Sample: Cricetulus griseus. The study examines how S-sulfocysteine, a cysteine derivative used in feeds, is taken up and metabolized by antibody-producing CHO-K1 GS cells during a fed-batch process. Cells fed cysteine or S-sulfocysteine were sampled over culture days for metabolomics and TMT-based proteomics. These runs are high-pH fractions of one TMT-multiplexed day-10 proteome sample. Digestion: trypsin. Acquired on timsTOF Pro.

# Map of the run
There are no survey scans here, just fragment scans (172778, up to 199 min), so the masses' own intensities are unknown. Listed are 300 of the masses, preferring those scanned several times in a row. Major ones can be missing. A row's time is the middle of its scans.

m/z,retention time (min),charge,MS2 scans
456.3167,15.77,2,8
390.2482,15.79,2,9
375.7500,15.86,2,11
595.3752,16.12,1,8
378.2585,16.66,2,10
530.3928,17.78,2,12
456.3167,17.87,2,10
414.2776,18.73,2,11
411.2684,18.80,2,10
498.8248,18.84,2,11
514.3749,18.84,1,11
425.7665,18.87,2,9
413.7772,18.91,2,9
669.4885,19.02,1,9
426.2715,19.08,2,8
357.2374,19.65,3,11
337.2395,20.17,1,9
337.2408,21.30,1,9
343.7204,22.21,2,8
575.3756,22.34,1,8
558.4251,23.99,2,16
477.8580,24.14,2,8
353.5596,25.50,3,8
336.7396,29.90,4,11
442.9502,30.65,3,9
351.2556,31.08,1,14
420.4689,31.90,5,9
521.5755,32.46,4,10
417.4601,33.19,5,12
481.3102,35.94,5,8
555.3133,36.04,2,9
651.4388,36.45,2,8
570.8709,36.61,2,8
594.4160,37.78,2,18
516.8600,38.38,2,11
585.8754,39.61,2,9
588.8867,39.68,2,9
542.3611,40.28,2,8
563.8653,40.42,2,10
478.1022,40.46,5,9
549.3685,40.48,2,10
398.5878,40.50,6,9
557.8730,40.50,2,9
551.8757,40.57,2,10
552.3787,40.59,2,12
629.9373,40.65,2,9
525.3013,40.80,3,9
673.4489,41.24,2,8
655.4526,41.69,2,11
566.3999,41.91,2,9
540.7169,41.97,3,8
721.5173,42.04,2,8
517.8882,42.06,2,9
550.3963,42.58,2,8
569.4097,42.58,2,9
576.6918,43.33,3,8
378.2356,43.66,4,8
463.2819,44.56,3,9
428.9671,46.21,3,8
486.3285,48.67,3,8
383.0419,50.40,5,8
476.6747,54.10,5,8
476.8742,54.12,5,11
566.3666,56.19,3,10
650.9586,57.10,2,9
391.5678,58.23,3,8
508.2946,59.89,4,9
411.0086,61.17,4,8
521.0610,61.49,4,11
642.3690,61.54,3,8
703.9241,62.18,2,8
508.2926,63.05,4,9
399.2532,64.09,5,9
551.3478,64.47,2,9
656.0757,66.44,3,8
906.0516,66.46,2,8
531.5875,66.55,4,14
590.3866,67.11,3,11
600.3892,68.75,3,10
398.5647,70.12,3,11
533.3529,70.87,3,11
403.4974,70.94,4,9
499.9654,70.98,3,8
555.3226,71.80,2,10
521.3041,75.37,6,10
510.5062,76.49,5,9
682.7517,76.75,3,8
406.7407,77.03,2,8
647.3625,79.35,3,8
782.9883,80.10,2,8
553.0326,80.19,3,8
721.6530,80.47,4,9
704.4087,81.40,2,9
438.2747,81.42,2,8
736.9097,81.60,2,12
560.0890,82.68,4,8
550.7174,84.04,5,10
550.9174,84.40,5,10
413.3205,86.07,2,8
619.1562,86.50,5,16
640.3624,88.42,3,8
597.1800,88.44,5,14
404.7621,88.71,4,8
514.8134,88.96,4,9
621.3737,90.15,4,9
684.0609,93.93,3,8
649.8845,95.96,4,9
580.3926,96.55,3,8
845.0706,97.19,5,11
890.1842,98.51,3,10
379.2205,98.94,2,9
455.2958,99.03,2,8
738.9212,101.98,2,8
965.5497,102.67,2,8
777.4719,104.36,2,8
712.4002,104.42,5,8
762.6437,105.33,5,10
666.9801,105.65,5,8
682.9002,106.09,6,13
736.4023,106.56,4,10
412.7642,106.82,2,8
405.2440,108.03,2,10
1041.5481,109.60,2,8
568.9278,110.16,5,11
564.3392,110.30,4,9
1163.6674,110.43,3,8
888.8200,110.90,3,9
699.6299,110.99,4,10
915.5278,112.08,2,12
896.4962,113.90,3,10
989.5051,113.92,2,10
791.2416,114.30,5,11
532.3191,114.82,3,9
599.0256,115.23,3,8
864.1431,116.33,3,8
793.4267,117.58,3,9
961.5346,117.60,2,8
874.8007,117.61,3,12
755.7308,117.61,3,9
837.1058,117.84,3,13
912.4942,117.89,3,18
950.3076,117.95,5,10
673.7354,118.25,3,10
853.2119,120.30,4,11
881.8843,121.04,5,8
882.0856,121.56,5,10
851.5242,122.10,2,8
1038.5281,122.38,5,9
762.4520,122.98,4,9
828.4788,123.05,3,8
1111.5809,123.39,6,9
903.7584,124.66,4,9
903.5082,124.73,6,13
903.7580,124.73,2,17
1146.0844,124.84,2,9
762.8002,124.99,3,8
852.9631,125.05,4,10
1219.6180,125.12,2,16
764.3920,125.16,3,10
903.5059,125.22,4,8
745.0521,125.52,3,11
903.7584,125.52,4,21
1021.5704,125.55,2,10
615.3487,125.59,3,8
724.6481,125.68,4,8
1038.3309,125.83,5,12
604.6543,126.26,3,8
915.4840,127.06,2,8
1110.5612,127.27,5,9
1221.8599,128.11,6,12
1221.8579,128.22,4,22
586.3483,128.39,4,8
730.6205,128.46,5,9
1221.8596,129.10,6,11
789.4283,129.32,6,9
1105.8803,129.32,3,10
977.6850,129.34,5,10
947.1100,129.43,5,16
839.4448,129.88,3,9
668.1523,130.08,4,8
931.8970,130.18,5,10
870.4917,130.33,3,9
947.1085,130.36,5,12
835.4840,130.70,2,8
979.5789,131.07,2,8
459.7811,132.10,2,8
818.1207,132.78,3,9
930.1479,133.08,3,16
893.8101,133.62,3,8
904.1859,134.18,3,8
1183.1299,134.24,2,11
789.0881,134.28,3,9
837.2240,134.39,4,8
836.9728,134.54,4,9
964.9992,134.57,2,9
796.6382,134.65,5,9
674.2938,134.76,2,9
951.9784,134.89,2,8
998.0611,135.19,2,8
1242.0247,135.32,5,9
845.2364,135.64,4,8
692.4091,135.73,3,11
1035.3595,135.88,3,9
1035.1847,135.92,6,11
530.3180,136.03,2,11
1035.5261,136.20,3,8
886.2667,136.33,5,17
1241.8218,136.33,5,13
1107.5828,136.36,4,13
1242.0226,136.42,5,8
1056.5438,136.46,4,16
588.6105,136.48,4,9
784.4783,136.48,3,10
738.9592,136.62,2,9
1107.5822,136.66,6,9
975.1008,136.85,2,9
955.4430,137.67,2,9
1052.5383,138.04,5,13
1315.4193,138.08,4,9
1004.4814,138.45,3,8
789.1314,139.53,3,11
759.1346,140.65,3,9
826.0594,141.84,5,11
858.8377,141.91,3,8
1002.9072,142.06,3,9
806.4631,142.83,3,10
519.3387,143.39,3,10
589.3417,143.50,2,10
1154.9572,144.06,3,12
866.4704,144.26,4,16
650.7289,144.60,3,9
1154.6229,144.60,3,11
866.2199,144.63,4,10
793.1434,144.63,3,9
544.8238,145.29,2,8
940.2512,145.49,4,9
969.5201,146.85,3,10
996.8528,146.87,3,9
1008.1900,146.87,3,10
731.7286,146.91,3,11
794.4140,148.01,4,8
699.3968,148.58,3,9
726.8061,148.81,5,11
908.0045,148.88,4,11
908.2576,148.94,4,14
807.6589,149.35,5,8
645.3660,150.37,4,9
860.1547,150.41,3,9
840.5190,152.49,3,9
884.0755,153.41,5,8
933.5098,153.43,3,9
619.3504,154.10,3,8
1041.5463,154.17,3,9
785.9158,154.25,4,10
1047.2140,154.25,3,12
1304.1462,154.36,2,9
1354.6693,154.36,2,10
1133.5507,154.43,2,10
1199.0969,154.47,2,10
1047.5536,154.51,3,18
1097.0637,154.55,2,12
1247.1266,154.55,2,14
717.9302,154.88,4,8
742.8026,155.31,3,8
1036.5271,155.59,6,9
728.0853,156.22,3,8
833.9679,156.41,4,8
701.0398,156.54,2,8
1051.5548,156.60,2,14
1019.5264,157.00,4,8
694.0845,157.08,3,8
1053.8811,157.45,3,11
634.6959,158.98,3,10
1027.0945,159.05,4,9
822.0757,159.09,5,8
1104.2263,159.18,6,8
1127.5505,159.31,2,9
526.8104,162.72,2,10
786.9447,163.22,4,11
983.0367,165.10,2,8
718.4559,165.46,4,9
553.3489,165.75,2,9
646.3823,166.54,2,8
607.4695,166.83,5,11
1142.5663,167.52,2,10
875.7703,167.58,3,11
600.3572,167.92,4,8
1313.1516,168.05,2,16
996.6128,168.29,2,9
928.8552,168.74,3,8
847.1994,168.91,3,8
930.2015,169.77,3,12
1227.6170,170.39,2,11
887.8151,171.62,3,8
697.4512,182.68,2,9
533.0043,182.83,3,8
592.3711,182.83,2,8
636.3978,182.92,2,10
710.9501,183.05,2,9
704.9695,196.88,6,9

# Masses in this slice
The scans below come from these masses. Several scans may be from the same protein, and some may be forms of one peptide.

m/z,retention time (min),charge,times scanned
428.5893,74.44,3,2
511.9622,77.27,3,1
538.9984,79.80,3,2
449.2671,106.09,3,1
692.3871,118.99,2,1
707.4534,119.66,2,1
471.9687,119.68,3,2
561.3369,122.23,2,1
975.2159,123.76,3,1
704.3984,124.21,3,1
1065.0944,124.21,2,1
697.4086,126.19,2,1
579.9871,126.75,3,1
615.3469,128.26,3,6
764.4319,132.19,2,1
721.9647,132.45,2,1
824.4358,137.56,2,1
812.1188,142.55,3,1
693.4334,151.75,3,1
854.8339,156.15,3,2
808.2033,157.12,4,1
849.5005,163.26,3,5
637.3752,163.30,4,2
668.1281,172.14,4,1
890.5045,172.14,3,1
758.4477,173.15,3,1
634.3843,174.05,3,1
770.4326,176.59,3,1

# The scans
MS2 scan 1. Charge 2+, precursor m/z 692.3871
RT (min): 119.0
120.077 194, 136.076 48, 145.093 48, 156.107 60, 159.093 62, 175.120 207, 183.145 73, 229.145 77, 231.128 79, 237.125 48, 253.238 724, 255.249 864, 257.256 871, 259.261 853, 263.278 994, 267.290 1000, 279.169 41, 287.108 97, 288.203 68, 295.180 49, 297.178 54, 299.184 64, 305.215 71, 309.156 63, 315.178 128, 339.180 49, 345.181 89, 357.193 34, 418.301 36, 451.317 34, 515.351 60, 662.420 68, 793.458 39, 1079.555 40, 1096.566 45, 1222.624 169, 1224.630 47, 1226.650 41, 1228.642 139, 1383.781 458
Fragment matches:
175.120	y_1
288.203	y_2
305.215	whole tag
515.351	b_2
662.420	b_3
793.458	b_4
1096.566	b_7
Leading candidate: (tmtpro)-PLFMSTDLR - moderate, 75%

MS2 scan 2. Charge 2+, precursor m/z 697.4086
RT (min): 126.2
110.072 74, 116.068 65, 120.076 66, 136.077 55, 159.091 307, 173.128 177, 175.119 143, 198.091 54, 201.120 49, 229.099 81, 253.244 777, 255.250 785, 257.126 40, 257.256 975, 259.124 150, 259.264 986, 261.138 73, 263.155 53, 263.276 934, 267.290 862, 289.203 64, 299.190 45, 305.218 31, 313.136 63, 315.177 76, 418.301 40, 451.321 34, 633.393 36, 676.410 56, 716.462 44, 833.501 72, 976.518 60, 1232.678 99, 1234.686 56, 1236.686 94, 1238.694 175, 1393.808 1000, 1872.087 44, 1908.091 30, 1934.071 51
Fragment matches:
159.091	imm W
175.119	y_1
418.301	b_1
633.393	b_4
833.501	b_6
976.518	y_9
1393.808	prec
Leading candidate: (tmtpro)-LGSALSWSIR - strong, 90%

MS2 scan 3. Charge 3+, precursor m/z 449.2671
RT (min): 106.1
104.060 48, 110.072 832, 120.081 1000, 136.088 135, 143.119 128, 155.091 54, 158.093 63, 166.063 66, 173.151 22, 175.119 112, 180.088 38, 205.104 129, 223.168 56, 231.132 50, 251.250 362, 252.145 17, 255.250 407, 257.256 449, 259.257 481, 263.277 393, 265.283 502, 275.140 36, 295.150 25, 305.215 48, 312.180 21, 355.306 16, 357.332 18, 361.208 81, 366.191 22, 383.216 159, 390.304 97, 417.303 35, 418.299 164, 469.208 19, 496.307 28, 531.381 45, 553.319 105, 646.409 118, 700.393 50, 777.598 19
Fragment matches:
110.072	imm H
120.081	imm F
158.093	y_1-17
175.119	y_1
295.150	y_2-17
305.215	whole tag
312.180	y_2
366.191	y_3-17
383.216	y_3
390.304	a_1
418.299	b_1
496.307	y_4
531.381	b_2
553.319	y_5
646.409	b_3
700.393	y_6
Leading candidate: (tmtpro)-LIDFGIAHR - very strong, 99%

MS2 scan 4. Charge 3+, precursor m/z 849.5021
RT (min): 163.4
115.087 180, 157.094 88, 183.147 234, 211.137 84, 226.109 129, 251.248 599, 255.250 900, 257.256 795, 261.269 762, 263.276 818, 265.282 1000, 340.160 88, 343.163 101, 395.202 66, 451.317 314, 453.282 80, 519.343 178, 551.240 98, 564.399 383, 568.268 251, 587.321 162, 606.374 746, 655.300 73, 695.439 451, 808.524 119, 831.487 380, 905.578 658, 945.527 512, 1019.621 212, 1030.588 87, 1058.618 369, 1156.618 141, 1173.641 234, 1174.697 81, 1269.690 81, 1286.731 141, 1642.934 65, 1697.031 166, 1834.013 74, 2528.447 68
Fragment matches:
340.160	int(PQN)
451.317	y_1
519.343	b_2
564.399	y_2
568.268	int(PQNID)
606.374	b_3
695.439	y_3
808.524	y_4
831.487	b_5
905.578	y_5
945.527	b_6
1019.621	y_6
1058.618	b_7
1156.618	b_8-17
1173.641	b_8
1269.690	b_9-17
1286.731	b_9
1834.013	b_14-18
Leading candidate: (tmtpro)-TISPQNIDILQNPLMIK(tmtpro) - very strong, 99%

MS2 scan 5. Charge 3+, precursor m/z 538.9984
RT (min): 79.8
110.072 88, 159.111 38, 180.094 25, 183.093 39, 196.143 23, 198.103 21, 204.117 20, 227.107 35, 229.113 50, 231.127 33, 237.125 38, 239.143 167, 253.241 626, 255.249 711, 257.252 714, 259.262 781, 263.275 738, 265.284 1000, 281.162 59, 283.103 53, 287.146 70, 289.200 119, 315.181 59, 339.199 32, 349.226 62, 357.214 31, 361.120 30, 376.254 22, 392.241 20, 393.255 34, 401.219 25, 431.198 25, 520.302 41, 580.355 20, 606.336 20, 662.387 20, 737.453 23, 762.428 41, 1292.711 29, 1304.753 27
Fragment matches:
392.241	b_1
520.302	b_2
737.453	y_3-17
762.428	b_4
Leading candidate: (tmtpro)-SQIEVFK(tmtpro)R - strong, 90%

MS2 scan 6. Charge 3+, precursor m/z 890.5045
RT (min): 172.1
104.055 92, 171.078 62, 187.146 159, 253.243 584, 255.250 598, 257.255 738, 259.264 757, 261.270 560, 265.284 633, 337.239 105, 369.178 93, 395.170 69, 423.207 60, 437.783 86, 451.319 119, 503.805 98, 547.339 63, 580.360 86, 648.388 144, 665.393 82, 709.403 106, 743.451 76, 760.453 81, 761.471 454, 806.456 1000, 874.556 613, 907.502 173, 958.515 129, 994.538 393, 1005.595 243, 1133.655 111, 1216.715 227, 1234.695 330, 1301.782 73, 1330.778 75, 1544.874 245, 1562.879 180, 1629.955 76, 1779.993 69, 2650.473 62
Fragment matches:
451.319	y_1
547.339	b_2
580.360	y_2
648.388	b_3
709.403	y_3
761.471	b_4
806.456	y_4
874.556	b_5
907.502	y_5
994.538	y_6
1005.595	b_6
1133.655	b_7
1234.695	b_8
1544.874	b_11-18
1562.879	b_11
Leading candidate: (tmtpro)-EITLLMQTLNTLSTPEEK(tmtpro) - very strong, 99%

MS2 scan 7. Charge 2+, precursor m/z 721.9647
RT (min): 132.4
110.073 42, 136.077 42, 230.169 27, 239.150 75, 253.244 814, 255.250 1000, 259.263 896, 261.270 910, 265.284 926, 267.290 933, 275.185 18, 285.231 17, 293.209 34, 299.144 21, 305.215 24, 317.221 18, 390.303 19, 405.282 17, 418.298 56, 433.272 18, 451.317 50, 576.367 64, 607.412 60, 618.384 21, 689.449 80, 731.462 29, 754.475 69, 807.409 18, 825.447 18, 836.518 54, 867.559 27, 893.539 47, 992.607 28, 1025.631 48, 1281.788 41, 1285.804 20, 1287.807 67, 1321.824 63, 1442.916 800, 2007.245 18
Fragment matches:
305.215	whole tag
390.303	a_1
418.298	b_1
451.317	y_1
576.367	b_3
607.412	y_3
689.449	b_4
754.475	y_4
836.518	b_5
867.559	y_5
893.539	b_6
992.607	b_7
1025.631	y_7
1442.916	prec
Leading candidate: (tmtpro)-LGTIFGVK(tmtpro) - strong, 85%

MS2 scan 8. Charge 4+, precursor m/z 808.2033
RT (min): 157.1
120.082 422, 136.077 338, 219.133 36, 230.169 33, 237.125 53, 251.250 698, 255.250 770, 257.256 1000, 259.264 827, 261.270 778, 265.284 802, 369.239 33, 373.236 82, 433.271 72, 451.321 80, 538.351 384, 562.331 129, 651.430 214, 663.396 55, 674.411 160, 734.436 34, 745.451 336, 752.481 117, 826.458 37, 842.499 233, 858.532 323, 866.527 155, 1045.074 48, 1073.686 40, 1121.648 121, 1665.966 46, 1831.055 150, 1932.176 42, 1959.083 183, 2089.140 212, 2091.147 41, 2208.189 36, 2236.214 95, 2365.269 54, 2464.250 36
Fragment matches:
120.082	imm F
136.077	imm Y
433.271	b_1
451.321	y_1
538.351	y_2
562.331	y_7-18^2+
651.430	y_3
663.396	int(TEK(tmtpro))
674.411	b_3
745.451	b_4
752.481	y_4
826.458	int(YTEK(tmtpro))
842.499	b_9^2+
858.532	b_5
866.527	y_5
1045.074	b_12^2+
1665.966	b_9-18
1831.055	b_10
2089.140	b_12
2236.214	b_13
Leading candidate: (tmtpro)-QQLALYTEK(tmtpro)FEEFQNTLSK(tmtpro) - very strong, 99%

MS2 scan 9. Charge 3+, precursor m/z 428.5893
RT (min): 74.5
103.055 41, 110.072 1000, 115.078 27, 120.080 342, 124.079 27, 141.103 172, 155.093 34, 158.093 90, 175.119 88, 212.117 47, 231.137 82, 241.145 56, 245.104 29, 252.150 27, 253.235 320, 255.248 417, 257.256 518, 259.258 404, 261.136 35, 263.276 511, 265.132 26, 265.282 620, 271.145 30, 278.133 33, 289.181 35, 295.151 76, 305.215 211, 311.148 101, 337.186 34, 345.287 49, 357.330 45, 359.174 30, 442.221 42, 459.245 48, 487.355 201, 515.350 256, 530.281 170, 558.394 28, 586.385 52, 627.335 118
Fragment matches: no ion series assigned
Leading candidate: none found

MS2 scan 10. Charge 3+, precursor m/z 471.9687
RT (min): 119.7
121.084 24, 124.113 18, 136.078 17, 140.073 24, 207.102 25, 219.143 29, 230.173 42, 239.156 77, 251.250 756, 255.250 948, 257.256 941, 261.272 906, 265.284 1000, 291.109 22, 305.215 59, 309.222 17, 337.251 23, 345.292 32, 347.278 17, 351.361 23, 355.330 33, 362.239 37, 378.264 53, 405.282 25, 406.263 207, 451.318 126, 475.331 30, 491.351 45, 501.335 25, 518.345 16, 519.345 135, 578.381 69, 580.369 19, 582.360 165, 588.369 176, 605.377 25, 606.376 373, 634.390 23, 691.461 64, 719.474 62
Fragment matches:
305.215	whole tag
378.264	a_1
406.263	b_1
451.318	y_1
491.351	a_2
501.335	b_2-18
519.345	b_2
578.381	a_3
582.360	y_2
588.369	b_3-18
606.376	b_3
Leading candidate: (tmtpro)-TISLIMK(tmtpro) - very strong, 99%

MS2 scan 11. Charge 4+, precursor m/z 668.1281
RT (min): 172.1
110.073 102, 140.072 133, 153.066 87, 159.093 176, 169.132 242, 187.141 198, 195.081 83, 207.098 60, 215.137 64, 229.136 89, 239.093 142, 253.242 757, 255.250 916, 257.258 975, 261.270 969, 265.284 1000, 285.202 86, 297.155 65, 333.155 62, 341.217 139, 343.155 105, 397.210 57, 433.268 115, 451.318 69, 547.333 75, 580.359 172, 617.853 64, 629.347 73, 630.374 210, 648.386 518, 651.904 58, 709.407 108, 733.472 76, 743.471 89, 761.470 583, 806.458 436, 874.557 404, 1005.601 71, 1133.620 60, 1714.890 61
Same neutral mass as scan 6, at another charge and at about the same time. Recurring here: scan 6's b_3, b_4, b_5, b_6, y_1, y_2, y_3 and y_4.
Fragment matches:
451.318	y_1
547.333	b_2
580.359	y_2
630.374	b_3-18
648.386	b_3
709.407	y_3
733.472	a_4
743.471	b_4-18
761.470	b_4
806.458	y_4
874.557	b_5
1005.601	b_6
Leading candidate: (tmtpro)-EITLLMQTLNTLSTPEEK(tmtpro) - very strong, 99%

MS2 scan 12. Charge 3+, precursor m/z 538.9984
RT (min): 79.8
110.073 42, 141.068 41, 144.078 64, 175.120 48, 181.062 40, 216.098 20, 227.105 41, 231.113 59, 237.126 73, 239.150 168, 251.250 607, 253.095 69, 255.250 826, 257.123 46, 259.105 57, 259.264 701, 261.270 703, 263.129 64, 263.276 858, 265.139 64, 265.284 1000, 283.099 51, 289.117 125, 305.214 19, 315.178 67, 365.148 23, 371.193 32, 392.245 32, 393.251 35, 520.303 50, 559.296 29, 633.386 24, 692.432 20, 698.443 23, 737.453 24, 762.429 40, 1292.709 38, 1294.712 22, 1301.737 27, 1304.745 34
The same precursor as scan 5 and at about the same time. The peaks in common include that scan's b_1, b_2 and b_4.
Fragment matches:
175.120	y_1
305.214	whole tag
392.245	b_1
520.303	b_2
633.386	b_3
737.453	y_3-17
762.429	b_4
Leading candidate: (tmtpro)-SQIEVFK(tmtpro)R - strong, 90%

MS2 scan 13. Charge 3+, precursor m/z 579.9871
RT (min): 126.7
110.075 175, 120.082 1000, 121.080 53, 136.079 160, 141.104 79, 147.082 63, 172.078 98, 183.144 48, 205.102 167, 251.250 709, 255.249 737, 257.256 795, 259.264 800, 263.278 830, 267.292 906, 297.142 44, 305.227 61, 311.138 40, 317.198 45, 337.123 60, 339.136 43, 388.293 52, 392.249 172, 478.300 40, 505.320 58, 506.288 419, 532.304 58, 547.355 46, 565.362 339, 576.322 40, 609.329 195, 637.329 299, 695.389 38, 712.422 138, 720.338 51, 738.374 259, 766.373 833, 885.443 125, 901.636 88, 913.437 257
Fragment matches:
120.082	imm F
392.249	b_1
478.300	a_2
506.288	b_2
547.355	y_2-18
565.362	y_2
609.329	a_3
637.329	b_3
712.422	y_3
738.374	a_4
766.373	b_4
885.443	a_5
913.437	b_5
Leading candidate: (tmtpro)-SNMEFLFNK(tmtpro) - very strong, 99%

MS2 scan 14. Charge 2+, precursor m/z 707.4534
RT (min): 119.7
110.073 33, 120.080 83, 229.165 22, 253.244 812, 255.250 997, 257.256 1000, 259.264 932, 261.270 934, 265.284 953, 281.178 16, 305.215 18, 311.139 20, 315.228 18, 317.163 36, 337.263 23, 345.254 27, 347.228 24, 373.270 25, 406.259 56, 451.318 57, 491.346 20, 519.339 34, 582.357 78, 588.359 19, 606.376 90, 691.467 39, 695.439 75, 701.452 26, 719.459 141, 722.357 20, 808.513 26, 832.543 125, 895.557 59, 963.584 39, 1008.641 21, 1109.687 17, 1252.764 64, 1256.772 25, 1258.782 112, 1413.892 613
The same neutral mass as scan 10, at another charge and at about the same time. Recurring here: that scan's b_1, b_2, b_3, y_1 and y_2.
Fragment matches:
305.215	whole tag
406.259	b_1
451.318	y_1
491.346	a_2
519.339	b_2
582.357	y_2
588.359	b_3-18
606.376	b_3
691.467	a_4
695.439	y_3
701.452	b_4-18
719.459	b_4
832.543	b_5
895.557	y_5
963.584	b_6
1008.641	y_6
1413.892	prec
Leading candidate: (tmtpro)-TISLIMK(tmtpro) - strong, 90%

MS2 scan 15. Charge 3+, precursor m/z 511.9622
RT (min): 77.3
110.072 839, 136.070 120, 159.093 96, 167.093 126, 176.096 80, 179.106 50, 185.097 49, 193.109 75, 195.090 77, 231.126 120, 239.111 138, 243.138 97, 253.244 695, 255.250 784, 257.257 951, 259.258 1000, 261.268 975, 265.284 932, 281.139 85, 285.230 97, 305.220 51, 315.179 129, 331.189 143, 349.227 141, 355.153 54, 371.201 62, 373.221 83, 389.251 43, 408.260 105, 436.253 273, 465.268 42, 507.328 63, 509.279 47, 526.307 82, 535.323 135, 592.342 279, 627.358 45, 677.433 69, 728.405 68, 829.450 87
Fragment matches:
110.072	imm H
389.251	y_3
408.260	a_1
436.253	b_1
507.328	a_2
509.279	y_4-17
526.307	y_4
535.323	b_2
592.342	b_3
627.358	y_5
728.405	y_6
829.450	y_7
Leading candidate: (tmtpro)-MVGLTTTHTLR - very strong, 99%

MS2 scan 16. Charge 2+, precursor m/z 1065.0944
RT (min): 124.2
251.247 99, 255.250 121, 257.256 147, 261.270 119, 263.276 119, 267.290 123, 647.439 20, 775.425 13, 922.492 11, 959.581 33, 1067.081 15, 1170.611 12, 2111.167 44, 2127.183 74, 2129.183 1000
Fragment matches:
647.439	y_3
775.425	b_5
922.492	b_6
959.581	y_6
1170.611	b_8
2129.183	prec
Leading candidate: (tmtpro)-EGNAVFTFPNTPVK(tmtpro) - strong, 90%

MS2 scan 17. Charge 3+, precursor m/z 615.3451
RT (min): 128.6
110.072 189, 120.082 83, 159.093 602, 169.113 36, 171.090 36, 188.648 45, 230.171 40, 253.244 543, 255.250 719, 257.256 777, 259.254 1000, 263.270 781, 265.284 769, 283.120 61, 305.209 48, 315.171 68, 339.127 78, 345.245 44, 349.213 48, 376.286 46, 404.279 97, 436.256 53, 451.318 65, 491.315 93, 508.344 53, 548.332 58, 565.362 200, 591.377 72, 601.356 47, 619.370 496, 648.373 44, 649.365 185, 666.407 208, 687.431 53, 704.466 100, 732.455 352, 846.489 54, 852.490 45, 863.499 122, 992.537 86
Fragment matches:
159.093	imm W
376.286	a_1
404.279	b_1
451.318	y_1
491.315	b_2
548.332	y_2-17
565.362	y_2
591.377	a_3
601.356	b_3-18
619.370	b_3
666.407	y_3
732.455	b_4
852.490	y_4
863.499	b_5
992.537	b_6
Leading candidate: (tmtpro)-VSQLMEWTNK(tmtpro) - very strong, 99%

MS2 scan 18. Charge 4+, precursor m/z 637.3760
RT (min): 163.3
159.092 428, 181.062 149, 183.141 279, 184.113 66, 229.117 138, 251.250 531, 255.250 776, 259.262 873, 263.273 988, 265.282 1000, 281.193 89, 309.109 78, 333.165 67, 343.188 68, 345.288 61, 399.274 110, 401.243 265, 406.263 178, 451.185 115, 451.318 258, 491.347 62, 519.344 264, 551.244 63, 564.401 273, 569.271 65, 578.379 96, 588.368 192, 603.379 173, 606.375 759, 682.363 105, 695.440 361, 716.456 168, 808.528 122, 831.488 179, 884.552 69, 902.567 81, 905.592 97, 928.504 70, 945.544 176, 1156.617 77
Same neutral mass as scan 4, at another charge and at about the same time. The peaks in common include scan 4's b_3, b_5, b_6, y_1, y_2, y_3, y_4 and y_5.
Fragment matches:
406.263	b_1
451.318	y_1
491.347	a_2
519.344	b_2
564.401	y_2
578.379	a_3
588.368	b_3-18
606.375	b_3
695.440	y_3
808.528	y_4
831.488	b_5
905.592	y_5
928.504	b_6-17
945.544	b_6
1156.617	b_8-17
Leading candidate: (tmtpro)-TISPQNIDILQNPLMIK(tmtpro) - very strong, 99%

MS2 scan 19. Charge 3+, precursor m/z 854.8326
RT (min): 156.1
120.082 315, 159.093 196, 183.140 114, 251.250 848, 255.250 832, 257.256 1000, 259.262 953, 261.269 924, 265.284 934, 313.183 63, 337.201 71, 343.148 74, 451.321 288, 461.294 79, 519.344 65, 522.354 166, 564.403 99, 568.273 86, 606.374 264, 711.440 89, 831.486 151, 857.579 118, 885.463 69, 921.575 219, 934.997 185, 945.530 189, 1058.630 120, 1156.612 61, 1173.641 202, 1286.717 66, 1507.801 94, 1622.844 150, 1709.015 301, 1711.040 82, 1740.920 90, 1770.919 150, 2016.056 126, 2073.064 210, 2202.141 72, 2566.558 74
Relative to scan 4, the neutral mass is about 15.99 Da heavier. The peaks in common include scan 4's b_3, b_5, b_6, b_7, b_8, b_9, y_1 and y_2. Moved by the same mass: scan 4's y_3 to 711.440, y_5 to 921.575.
Fragment matches:
451.321	y_1
461.294	y_5^2+
519.344	b_2
564.403	y_2
606.374	b_3
711.440	y_3
831.486	b_5
857.579	y_5-64
921.575	y_5
945.530	b_6
1058.630	b_7
1156.612	b_8-17
1173.641	b_8
1286.717	b_9
Leading candidate: (tmtpro)-TISPQNIDILQNPLM(ox)IK(tmtpro) - very strong, 99%

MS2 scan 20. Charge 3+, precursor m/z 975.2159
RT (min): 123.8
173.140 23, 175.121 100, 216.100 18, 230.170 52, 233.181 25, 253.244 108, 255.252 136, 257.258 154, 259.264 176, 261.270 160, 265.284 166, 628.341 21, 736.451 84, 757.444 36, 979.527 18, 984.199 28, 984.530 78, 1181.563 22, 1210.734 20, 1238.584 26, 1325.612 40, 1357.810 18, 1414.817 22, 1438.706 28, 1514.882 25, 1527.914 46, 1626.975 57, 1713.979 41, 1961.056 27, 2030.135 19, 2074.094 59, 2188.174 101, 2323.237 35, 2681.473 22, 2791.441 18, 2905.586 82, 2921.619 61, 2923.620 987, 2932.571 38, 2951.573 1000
Fragment matches:
736.451	y_4
1210.734	b_5
1357.810	b_6
1414.817	b_7
1527.914	b_8
1961.056	b_12
2188.174	b_14
2923.620	prec
Leading candidate: (tmtpro)-K(tmtpro)YPNVFGIGDC(cam)TNLPTSK(tmtpro) - strong, 90%

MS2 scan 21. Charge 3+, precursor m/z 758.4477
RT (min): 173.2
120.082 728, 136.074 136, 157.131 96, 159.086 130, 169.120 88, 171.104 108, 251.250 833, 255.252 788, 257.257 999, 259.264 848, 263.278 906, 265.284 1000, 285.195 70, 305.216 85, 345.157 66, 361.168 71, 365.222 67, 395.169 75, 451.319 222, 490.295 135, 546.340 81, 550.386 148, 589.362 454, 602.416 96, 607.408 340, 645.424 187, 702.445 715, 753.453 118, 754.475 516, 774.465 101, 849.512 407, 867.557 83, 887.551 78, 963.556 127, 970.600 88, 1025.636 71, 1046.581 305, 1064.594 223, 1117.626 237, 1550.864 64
Against scan 7, the neutral mass is about 830.41 Da heavier. The peaks in common include that scan's y_1, y_3, y_4, y_5 and y_7.
Fragment matches:
120.082	imm F
305.216	whole tag
451.319	y_1
490.295	b_2
550.386	y_2
589.362	b_3
607.408	y_3
702.445	b_4
754.475	y_4
849.512	b_5
867.557	y_5
963.556	b_6
1025.636	y_7
1064.594	b_7
1117.626	b_8-18
Leading candidate: (tmtpro)-ANVIFNTALGTIFGVK(tmtpro) - strong, 90%

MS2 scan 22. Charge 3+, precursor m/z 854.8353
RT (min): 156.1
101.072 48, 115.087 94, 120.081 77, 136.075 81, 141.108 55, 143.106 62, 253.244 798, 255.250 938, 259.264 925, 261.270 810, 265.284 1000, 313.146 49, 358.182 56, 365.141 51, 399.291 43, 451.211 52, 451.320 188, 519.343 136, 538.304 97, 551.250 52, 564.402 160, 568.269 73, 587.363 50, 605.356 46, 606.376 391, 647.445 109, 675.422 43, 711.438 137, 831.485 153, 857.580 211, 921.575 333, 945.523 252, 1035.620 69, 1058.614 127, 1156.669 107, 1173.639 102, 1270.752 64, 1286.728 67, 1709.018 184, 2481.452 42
The same precursor as scan 19 and at about the same time. The peaks in common include that scan's b_6, b_7, b_8, b_9, y_1, y_2, y_3 and y_5.
Fragment matches:
101.072	imm Q
451.320	y_1
519.343	b_2
564.402	y_2
568.269	int(PQNID)
606.376	b_3
711.438	y_3
831.485	b_5
857.580	y_5-64
921.575	y_5
945.523	b_6
1035.620	y_6
1058.614	b_7
1173.639	b_8
1286.728	b_9
Leading candidate: (tmtpro)-TISPQNIDILQNPLM(ox)IK(tmtpro) - very strong, 99%

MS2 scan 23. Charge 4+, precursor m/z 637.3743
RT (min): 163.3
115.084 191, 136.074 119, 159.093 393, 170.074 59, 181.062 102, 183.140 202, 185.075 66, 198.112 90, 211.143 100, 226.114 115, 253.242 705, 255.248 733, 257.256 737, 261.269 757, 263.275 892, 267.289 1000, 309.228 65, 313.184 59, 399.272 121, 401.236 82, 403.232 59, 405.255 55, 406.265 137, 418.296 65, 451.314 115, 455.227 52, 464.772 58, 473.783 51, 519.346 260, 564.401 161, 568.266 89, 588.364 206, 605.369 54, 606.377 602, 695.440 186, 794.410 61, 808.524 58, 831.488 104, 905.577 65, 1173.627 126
Same precursor as scan 18 and at about the same time. The peaks in common include scan 18's b_2, b_3, b_5, y_1, y_2, y_3, y_4 and y_5.
Fragment matches:
406.265	b_1
451.314	y_1
519.346	b_2
564.401	y_2
568.266	int(PQNID)
588.364	b_3-18
606.377	b_3
695.440	y_3
808.524	y_4
831.488	b_5
905.577	y_5
1173.627	b_8
Leading candidate: (tmtpro)-TISPQNIDILQNPLMIK(tmtpro) - very strong, 99%

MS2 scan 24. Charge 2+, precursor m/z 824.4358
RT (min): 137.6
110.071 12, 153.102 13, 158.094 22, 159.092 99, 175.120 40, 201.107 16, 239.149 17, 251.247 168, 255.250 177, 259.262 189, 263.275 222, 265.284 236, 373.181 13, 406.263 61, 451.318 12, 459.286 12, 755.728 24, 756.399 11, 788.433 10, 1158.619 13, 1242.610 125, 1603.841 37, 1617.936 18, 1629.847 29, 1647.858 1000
Fragment matches:
158.094	y_1-17
159.092	imm W
175.120	y_1
406.263	b_1
788.433	b_5
1158.619	b_8
1242.610	y_10
1647.858	prec
Leading candidate: (tmtpro)-TPPMGWLAWER - strong, 90%

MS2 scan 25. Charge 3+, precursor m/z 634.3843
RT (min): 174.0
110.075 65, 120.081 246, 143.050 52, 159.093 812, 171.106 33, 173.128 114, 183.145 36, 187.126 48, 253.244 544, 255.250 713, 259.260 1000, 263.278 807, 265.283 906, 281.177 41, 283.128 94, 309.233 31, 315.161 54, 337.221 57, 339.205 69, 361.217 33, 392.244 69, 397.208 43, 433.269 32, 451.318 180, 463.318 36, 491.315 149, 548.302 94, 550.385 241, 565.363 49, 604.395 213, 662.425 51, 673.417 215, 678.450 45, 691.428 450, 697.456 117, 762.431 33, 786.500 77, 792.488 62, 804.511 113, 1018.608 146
Fragment matches:
120.081	imm F
159.093	imm W
392.244	b_1
451.318	y_1
463.318	a_2
491.315	b_2
550.385	y_2
604.395	b_3
673.417	b_4-18
691.428	b_4
697.456	y_3
786.500	b_5-18
804.511	b_5
1018.608	b_7
Leading candidate: (tmtpro)-SVLSIVDWFVK(tmtpro) - very strong, 99%

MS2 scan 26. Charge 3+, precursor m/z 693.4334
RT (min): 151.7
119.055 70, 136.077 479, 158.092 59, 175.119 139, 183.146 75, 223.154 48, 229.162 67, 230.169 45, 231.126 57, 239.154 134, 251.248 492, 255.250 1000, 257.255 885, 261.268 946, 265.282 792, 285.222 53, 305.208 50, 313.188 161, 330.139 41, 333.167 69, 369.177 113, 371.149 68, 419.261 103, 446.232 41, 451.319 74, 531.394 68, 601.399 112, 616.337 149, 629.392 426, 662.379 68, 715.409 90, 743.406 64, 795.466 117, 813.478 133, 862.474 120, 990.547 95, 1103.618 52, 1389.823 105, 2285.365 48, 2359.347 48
Fragment matches: no ion series assigned
Leading candidate: no reliable match

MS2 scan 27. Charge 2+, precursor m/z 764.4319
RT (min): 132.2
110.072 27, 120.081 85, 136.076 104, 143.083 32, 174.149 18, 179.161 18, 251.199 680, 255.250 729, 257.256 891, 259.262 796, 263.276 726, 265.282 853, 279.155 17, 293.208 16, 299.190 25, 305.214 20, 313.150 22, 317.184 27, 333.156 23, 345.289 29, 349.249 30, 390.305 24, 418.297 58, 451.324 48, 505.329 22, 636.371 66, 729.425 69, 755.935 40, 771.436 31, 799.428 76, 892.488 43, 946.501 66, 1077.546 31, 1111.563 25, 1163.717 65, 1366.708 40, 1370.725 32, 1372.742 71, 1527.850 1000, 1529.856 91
Fragment matches:
120.081	imm F
136.076	imm Y
305.214	whole tag
390.305	a_1
418.297	b_1
451.324	y_1
505.329	b_2
636.371	b_3
729.425	y_3
771.436	a_4
799.428	b_4
892.488	y_4
946.501	b_5
1077.546	b_6
1527.850	prec
Leading candidate: (tmtpro)-LSMYFMK(tmtpro) - strong, 90%

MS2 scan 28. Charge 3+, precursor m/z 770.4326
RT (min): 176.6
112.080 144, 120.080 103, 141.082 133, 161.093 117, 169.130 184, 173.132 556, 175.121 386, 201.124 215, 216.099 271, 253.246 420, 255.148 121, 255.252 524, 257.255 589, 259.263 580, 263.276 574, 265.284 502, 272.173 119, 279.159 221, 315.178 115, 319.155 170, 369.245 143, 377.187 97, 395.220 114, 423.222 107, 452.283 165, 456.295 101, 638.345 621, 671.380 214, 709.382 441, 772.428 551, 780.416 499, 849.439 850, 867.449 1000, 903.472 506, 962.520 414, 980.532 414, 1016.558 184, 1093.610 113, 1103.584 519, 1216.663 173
Fragment matches:
120.080	imm F
175.121	y_1
201.124	int(SL)
216.099	int(SQ)
255.148	y_2-17
272.173	y_2
452.283	b_1
456.295	y_4
638.345	b_3
671.380	y_6
709.382	b_4
772.428	y_7
780.416	b_5
849.439	b_6-18
867.449	b_6
903.472	y_8
962.520	b_7-18
980.532	b_7
1016.558	y_9
1093.610	b_8
1103.584	y_10
1216.663	y_11
Leading candidate: (tmtpro)-FADAASLLLSLMTSQIAPR - very strong, 99%

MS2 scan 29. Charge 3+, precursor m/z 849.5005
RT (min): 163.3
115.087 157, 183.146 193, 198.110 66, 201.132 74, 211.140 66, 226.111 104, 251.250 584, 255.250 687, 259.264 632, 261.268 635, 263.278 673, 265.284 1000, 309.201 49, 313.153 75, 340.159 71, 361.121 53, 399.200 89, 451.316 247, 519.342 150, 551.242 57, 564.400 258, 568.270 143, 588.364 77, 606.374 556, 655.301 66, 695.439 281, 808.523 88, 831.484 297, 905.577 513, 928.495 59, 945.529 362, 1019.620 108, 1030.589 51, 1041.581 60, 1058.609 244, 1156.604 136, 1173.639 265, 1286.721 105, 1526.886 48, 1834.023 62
Same neutral mass as scan 18, at another charge and at about the same time. Recurring here: that scan's b_3, b_5, b_6, y_1, y_2, y_3, y_4 and y_5.
Fragment matches:
340.159	int(PQN)
451.316	y_1
519.342	b_2
564.400	y_2
568.270	int(PQNID)
588.364	b_3-18
606.374	b_3
695.439	y_3
808.523	y_4
831.484	b_5
905.577	y_5
928.495	b_6-17
945.529	b_6
1019.620	y_6
1041.581	b_7-17
1058.609	b_7
1156.604	b_8-17
1173.639	b_8
1286.721	b_9
1834.023	b_14-18
Leading candidate: (tmtpro)-TISPQNIDILQNPLMIK(tmtpro) - very strong, 99%

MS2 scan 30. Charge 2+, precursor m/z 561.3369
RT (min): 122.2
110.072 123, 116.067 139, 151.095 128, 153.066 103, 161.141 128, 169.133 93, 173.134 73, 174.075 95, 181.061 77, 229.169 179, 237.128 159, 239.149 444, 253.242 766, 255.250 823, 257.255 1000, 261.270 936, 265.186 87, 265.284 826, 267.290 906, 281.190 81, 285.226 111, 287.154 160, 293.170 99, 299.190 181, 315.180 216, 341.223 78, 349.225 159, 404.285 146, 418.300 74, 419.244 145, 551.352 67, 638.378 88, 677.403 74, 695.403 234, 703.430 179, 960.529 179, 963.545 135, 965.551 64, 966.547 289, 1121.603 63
Fragment matches:
418.300	b_1
419.244	y_3
703.430	b_4
Leading candidate: (tmtpro)-ILGDLMR - strong, 85%

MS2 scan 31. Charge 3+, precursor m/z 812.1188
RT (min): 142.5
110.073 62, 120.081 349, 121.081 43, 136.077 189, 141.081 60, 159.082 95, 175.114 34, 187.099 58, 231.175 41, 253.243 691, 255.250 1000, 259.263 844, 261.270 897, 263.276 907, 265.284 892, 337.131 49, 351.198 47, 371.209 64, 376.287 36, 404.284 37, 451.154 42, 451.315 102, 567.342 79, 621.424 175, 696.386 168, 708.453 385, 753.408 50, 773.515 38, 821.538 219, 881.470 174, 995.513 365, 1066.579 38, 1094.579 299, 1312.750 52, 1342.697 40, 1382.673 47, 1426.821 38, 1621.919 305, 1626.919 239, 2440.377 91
Fragment matches:
120.081	imm F
136.077	imm Y
376.287	a_1
404.284	b_1
451.315	y_1
567.342	b_2
621.424	y_3
696.386	b_3
708.453	y_4
753.408	b_4
821.538	y_5
881.470	b_5
995.513	b_6
1066.579	a_7
1094.579	b_7
1342.697	b_9
1382.673	b_10-17
Leading candidate: (tmtpro)-VYEGQNVFTGDVISGLK(tmtpro) - very strong, 99%

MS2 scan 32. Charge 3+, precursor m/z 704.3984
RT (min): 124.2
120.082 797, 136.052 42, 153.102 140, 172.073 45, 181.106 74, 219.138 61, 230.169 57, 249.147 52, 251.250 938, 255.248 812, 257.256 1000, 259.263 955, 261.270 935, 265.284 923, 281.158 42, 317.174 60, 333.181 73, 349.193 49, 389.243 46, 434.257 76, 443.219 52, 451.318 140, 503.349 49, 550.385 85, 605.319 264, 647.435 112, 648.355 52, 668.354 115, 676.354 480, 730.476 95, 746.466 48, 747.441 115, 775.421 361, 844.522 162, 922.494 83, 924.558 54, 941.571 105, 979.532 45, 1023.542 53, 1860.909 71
Against scan 16, the neutral mass is about 18.00 Da lighter. Shared peaks include scan 16's b_5, b_6 and y_3. Moved by the same mass: that scan's y_6 to 941.571.
Fragment matches:
120.082	imm F
434.257	b_1
451.318	y_1
550.385	y_2
605.319	b_3
647.435	y_3
676.354	b_4
730.476	y_4
775.421	b_5
844.522	y_5
922.494	b_6
924.558	y_6-17
941.571	y_6
1023.542	b_7
Leading candidate: (tmtpro)-EGNAVFTFPNT(-h2o)PVK(tmtpro) - strong, 90%

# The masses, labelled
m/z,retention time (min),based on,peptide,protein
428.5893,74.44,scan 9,unknown,-
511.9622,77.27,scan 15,(tmtpro)-MVGLTTTHTLR,Epm2aip1
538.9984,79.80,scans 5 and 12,(tmtpro)-SQIEVFK(tmtpro)R,Naga
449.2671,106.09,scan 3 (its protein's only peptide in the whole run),(tmtpro)-LIDFGIAHR,non-specific serine/threonine protein kinase (G3HSL3) (rests on one peptide)
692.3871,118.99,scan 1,(tmtpro)-PLFMSTDLR (uncertain),"Naga, if the peptide is right"
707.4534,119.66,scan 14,(tmtpro)-TISLIMK(tmtpro),Sqor
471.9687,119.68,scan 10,(tmtpro)-TISLIMK(tmtpro),Sqor
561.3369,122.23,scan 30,(tmtpro)-ILGDLMR,Nup85
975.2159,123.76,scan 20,(tmtpro)-K(tmtpro)YPNVFGIGDC(cam)TNLPTSK(tmtpro),Sqor
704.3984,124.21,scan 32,(tmtpro)-EGNAVFTFPNT(-h2o)PVK(tmtpro),Sqor
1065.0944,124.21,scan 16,(tmtpro)-EGNAVFTFPNTPVK(tmtpro),Sqor
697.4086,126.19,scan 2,(tmtpro)-LGSALSWSIR,Nup85
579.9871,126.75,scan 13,(tmtpro)-SNMEFLFNK(tmtpro),Transcriptional regulator ATRX (A0A061HUQ5)
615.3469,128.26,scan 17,(tmtpro)-VSQLMEWTNK(tmtpro),Transcriptional regulator ATRX (A0A061HUQ5)
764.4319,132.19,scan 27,(tmtpro)-LSMYFMK(tmtpro),Sqor
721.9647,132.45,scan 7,(tmtpro)-LGTIFGVK(tmtpro),Sqor
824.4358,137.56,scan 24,(tmtpro)-TPPMGWLAWER,Naga
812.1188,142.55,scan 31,(tmtpro)-VYEGQNVFTGDVISGLK(tmtpro),Naga
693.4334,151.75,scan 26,unknown,-
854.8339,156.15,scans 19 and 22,(tmtpro)-TISPQNIDILQNPLM(ox)IK(tmtpro),Naga
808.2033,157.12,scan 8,(tmtpro)-QQLALYTEK(tmtpro)FEEFQNTLSK(tmtpro),Txlna
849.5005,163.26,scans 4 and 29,(tmtpro)-TISPQNIDILQNPLMIK(tmtpro),Naga
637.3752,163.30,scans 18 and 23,(tmtpro)-TISPQNIDILQNPLMIK(tmtpro),Naga
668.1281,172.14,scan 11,(tmtpro)-EITLLMQTLNTLSTPEEK(tmtpro),Txlna
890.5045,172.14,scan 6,(tmtpro)-EITLLMQTLNTLSTPEEK(tmtpro),Txlna
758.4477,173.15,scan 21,(tmtpro)-ANVIFNTALGTIFGVK(tmtpro),Sqor
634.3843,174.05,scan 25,(tmtpro)-SVLSIVDWFVK(tmtpro),Naga
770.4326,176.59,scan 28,(tmtpro)-FADAASLLLSLMTSQIAPR,Nup85

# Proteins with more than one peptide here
- Scans 2, 28 and 30: 3 peptides of Nuclear pore complex protein Nup85 (Nup85, A0A9J7GBW9). These scans cover residues 233-239, 484-493 and 554-572 of its 657 residues.
- Scans 4, 5, 12, 18, 19, 22, 23, 24, 25, 29 and 31: 5 peptides of Alpha-galactosidase (Naga, G3I0F7). These scans cover residues 25-35, 224-234, 288-304, 322-329 and 365-381 of its 415 residues. Scan 1 may belong here too.
- Scans 6, 8 and 11: 2 peptides of Alpha-taxilin (Txlna, G3H949). These scans cover residues 171-188 and 385-403 of its 557 residues.
- Scans 7, 10, 14, 16, 20, 21, 27 and 32: 6 peptides of Sulfide:quinone oxidoreductase, mitochondrial (Sqor, A0A8C2MSC4). These scans cover residues 188-201, 226-241, 328-345, 360-366 and 413-419 of its 451 residues.
- Scans 13 and 17: 2 peptides of Transcriptional regulator ATRX (H671_xg20278, A0A061HUQ5). These scans cover residues 30-39 and 197-205 of its 2838 residues.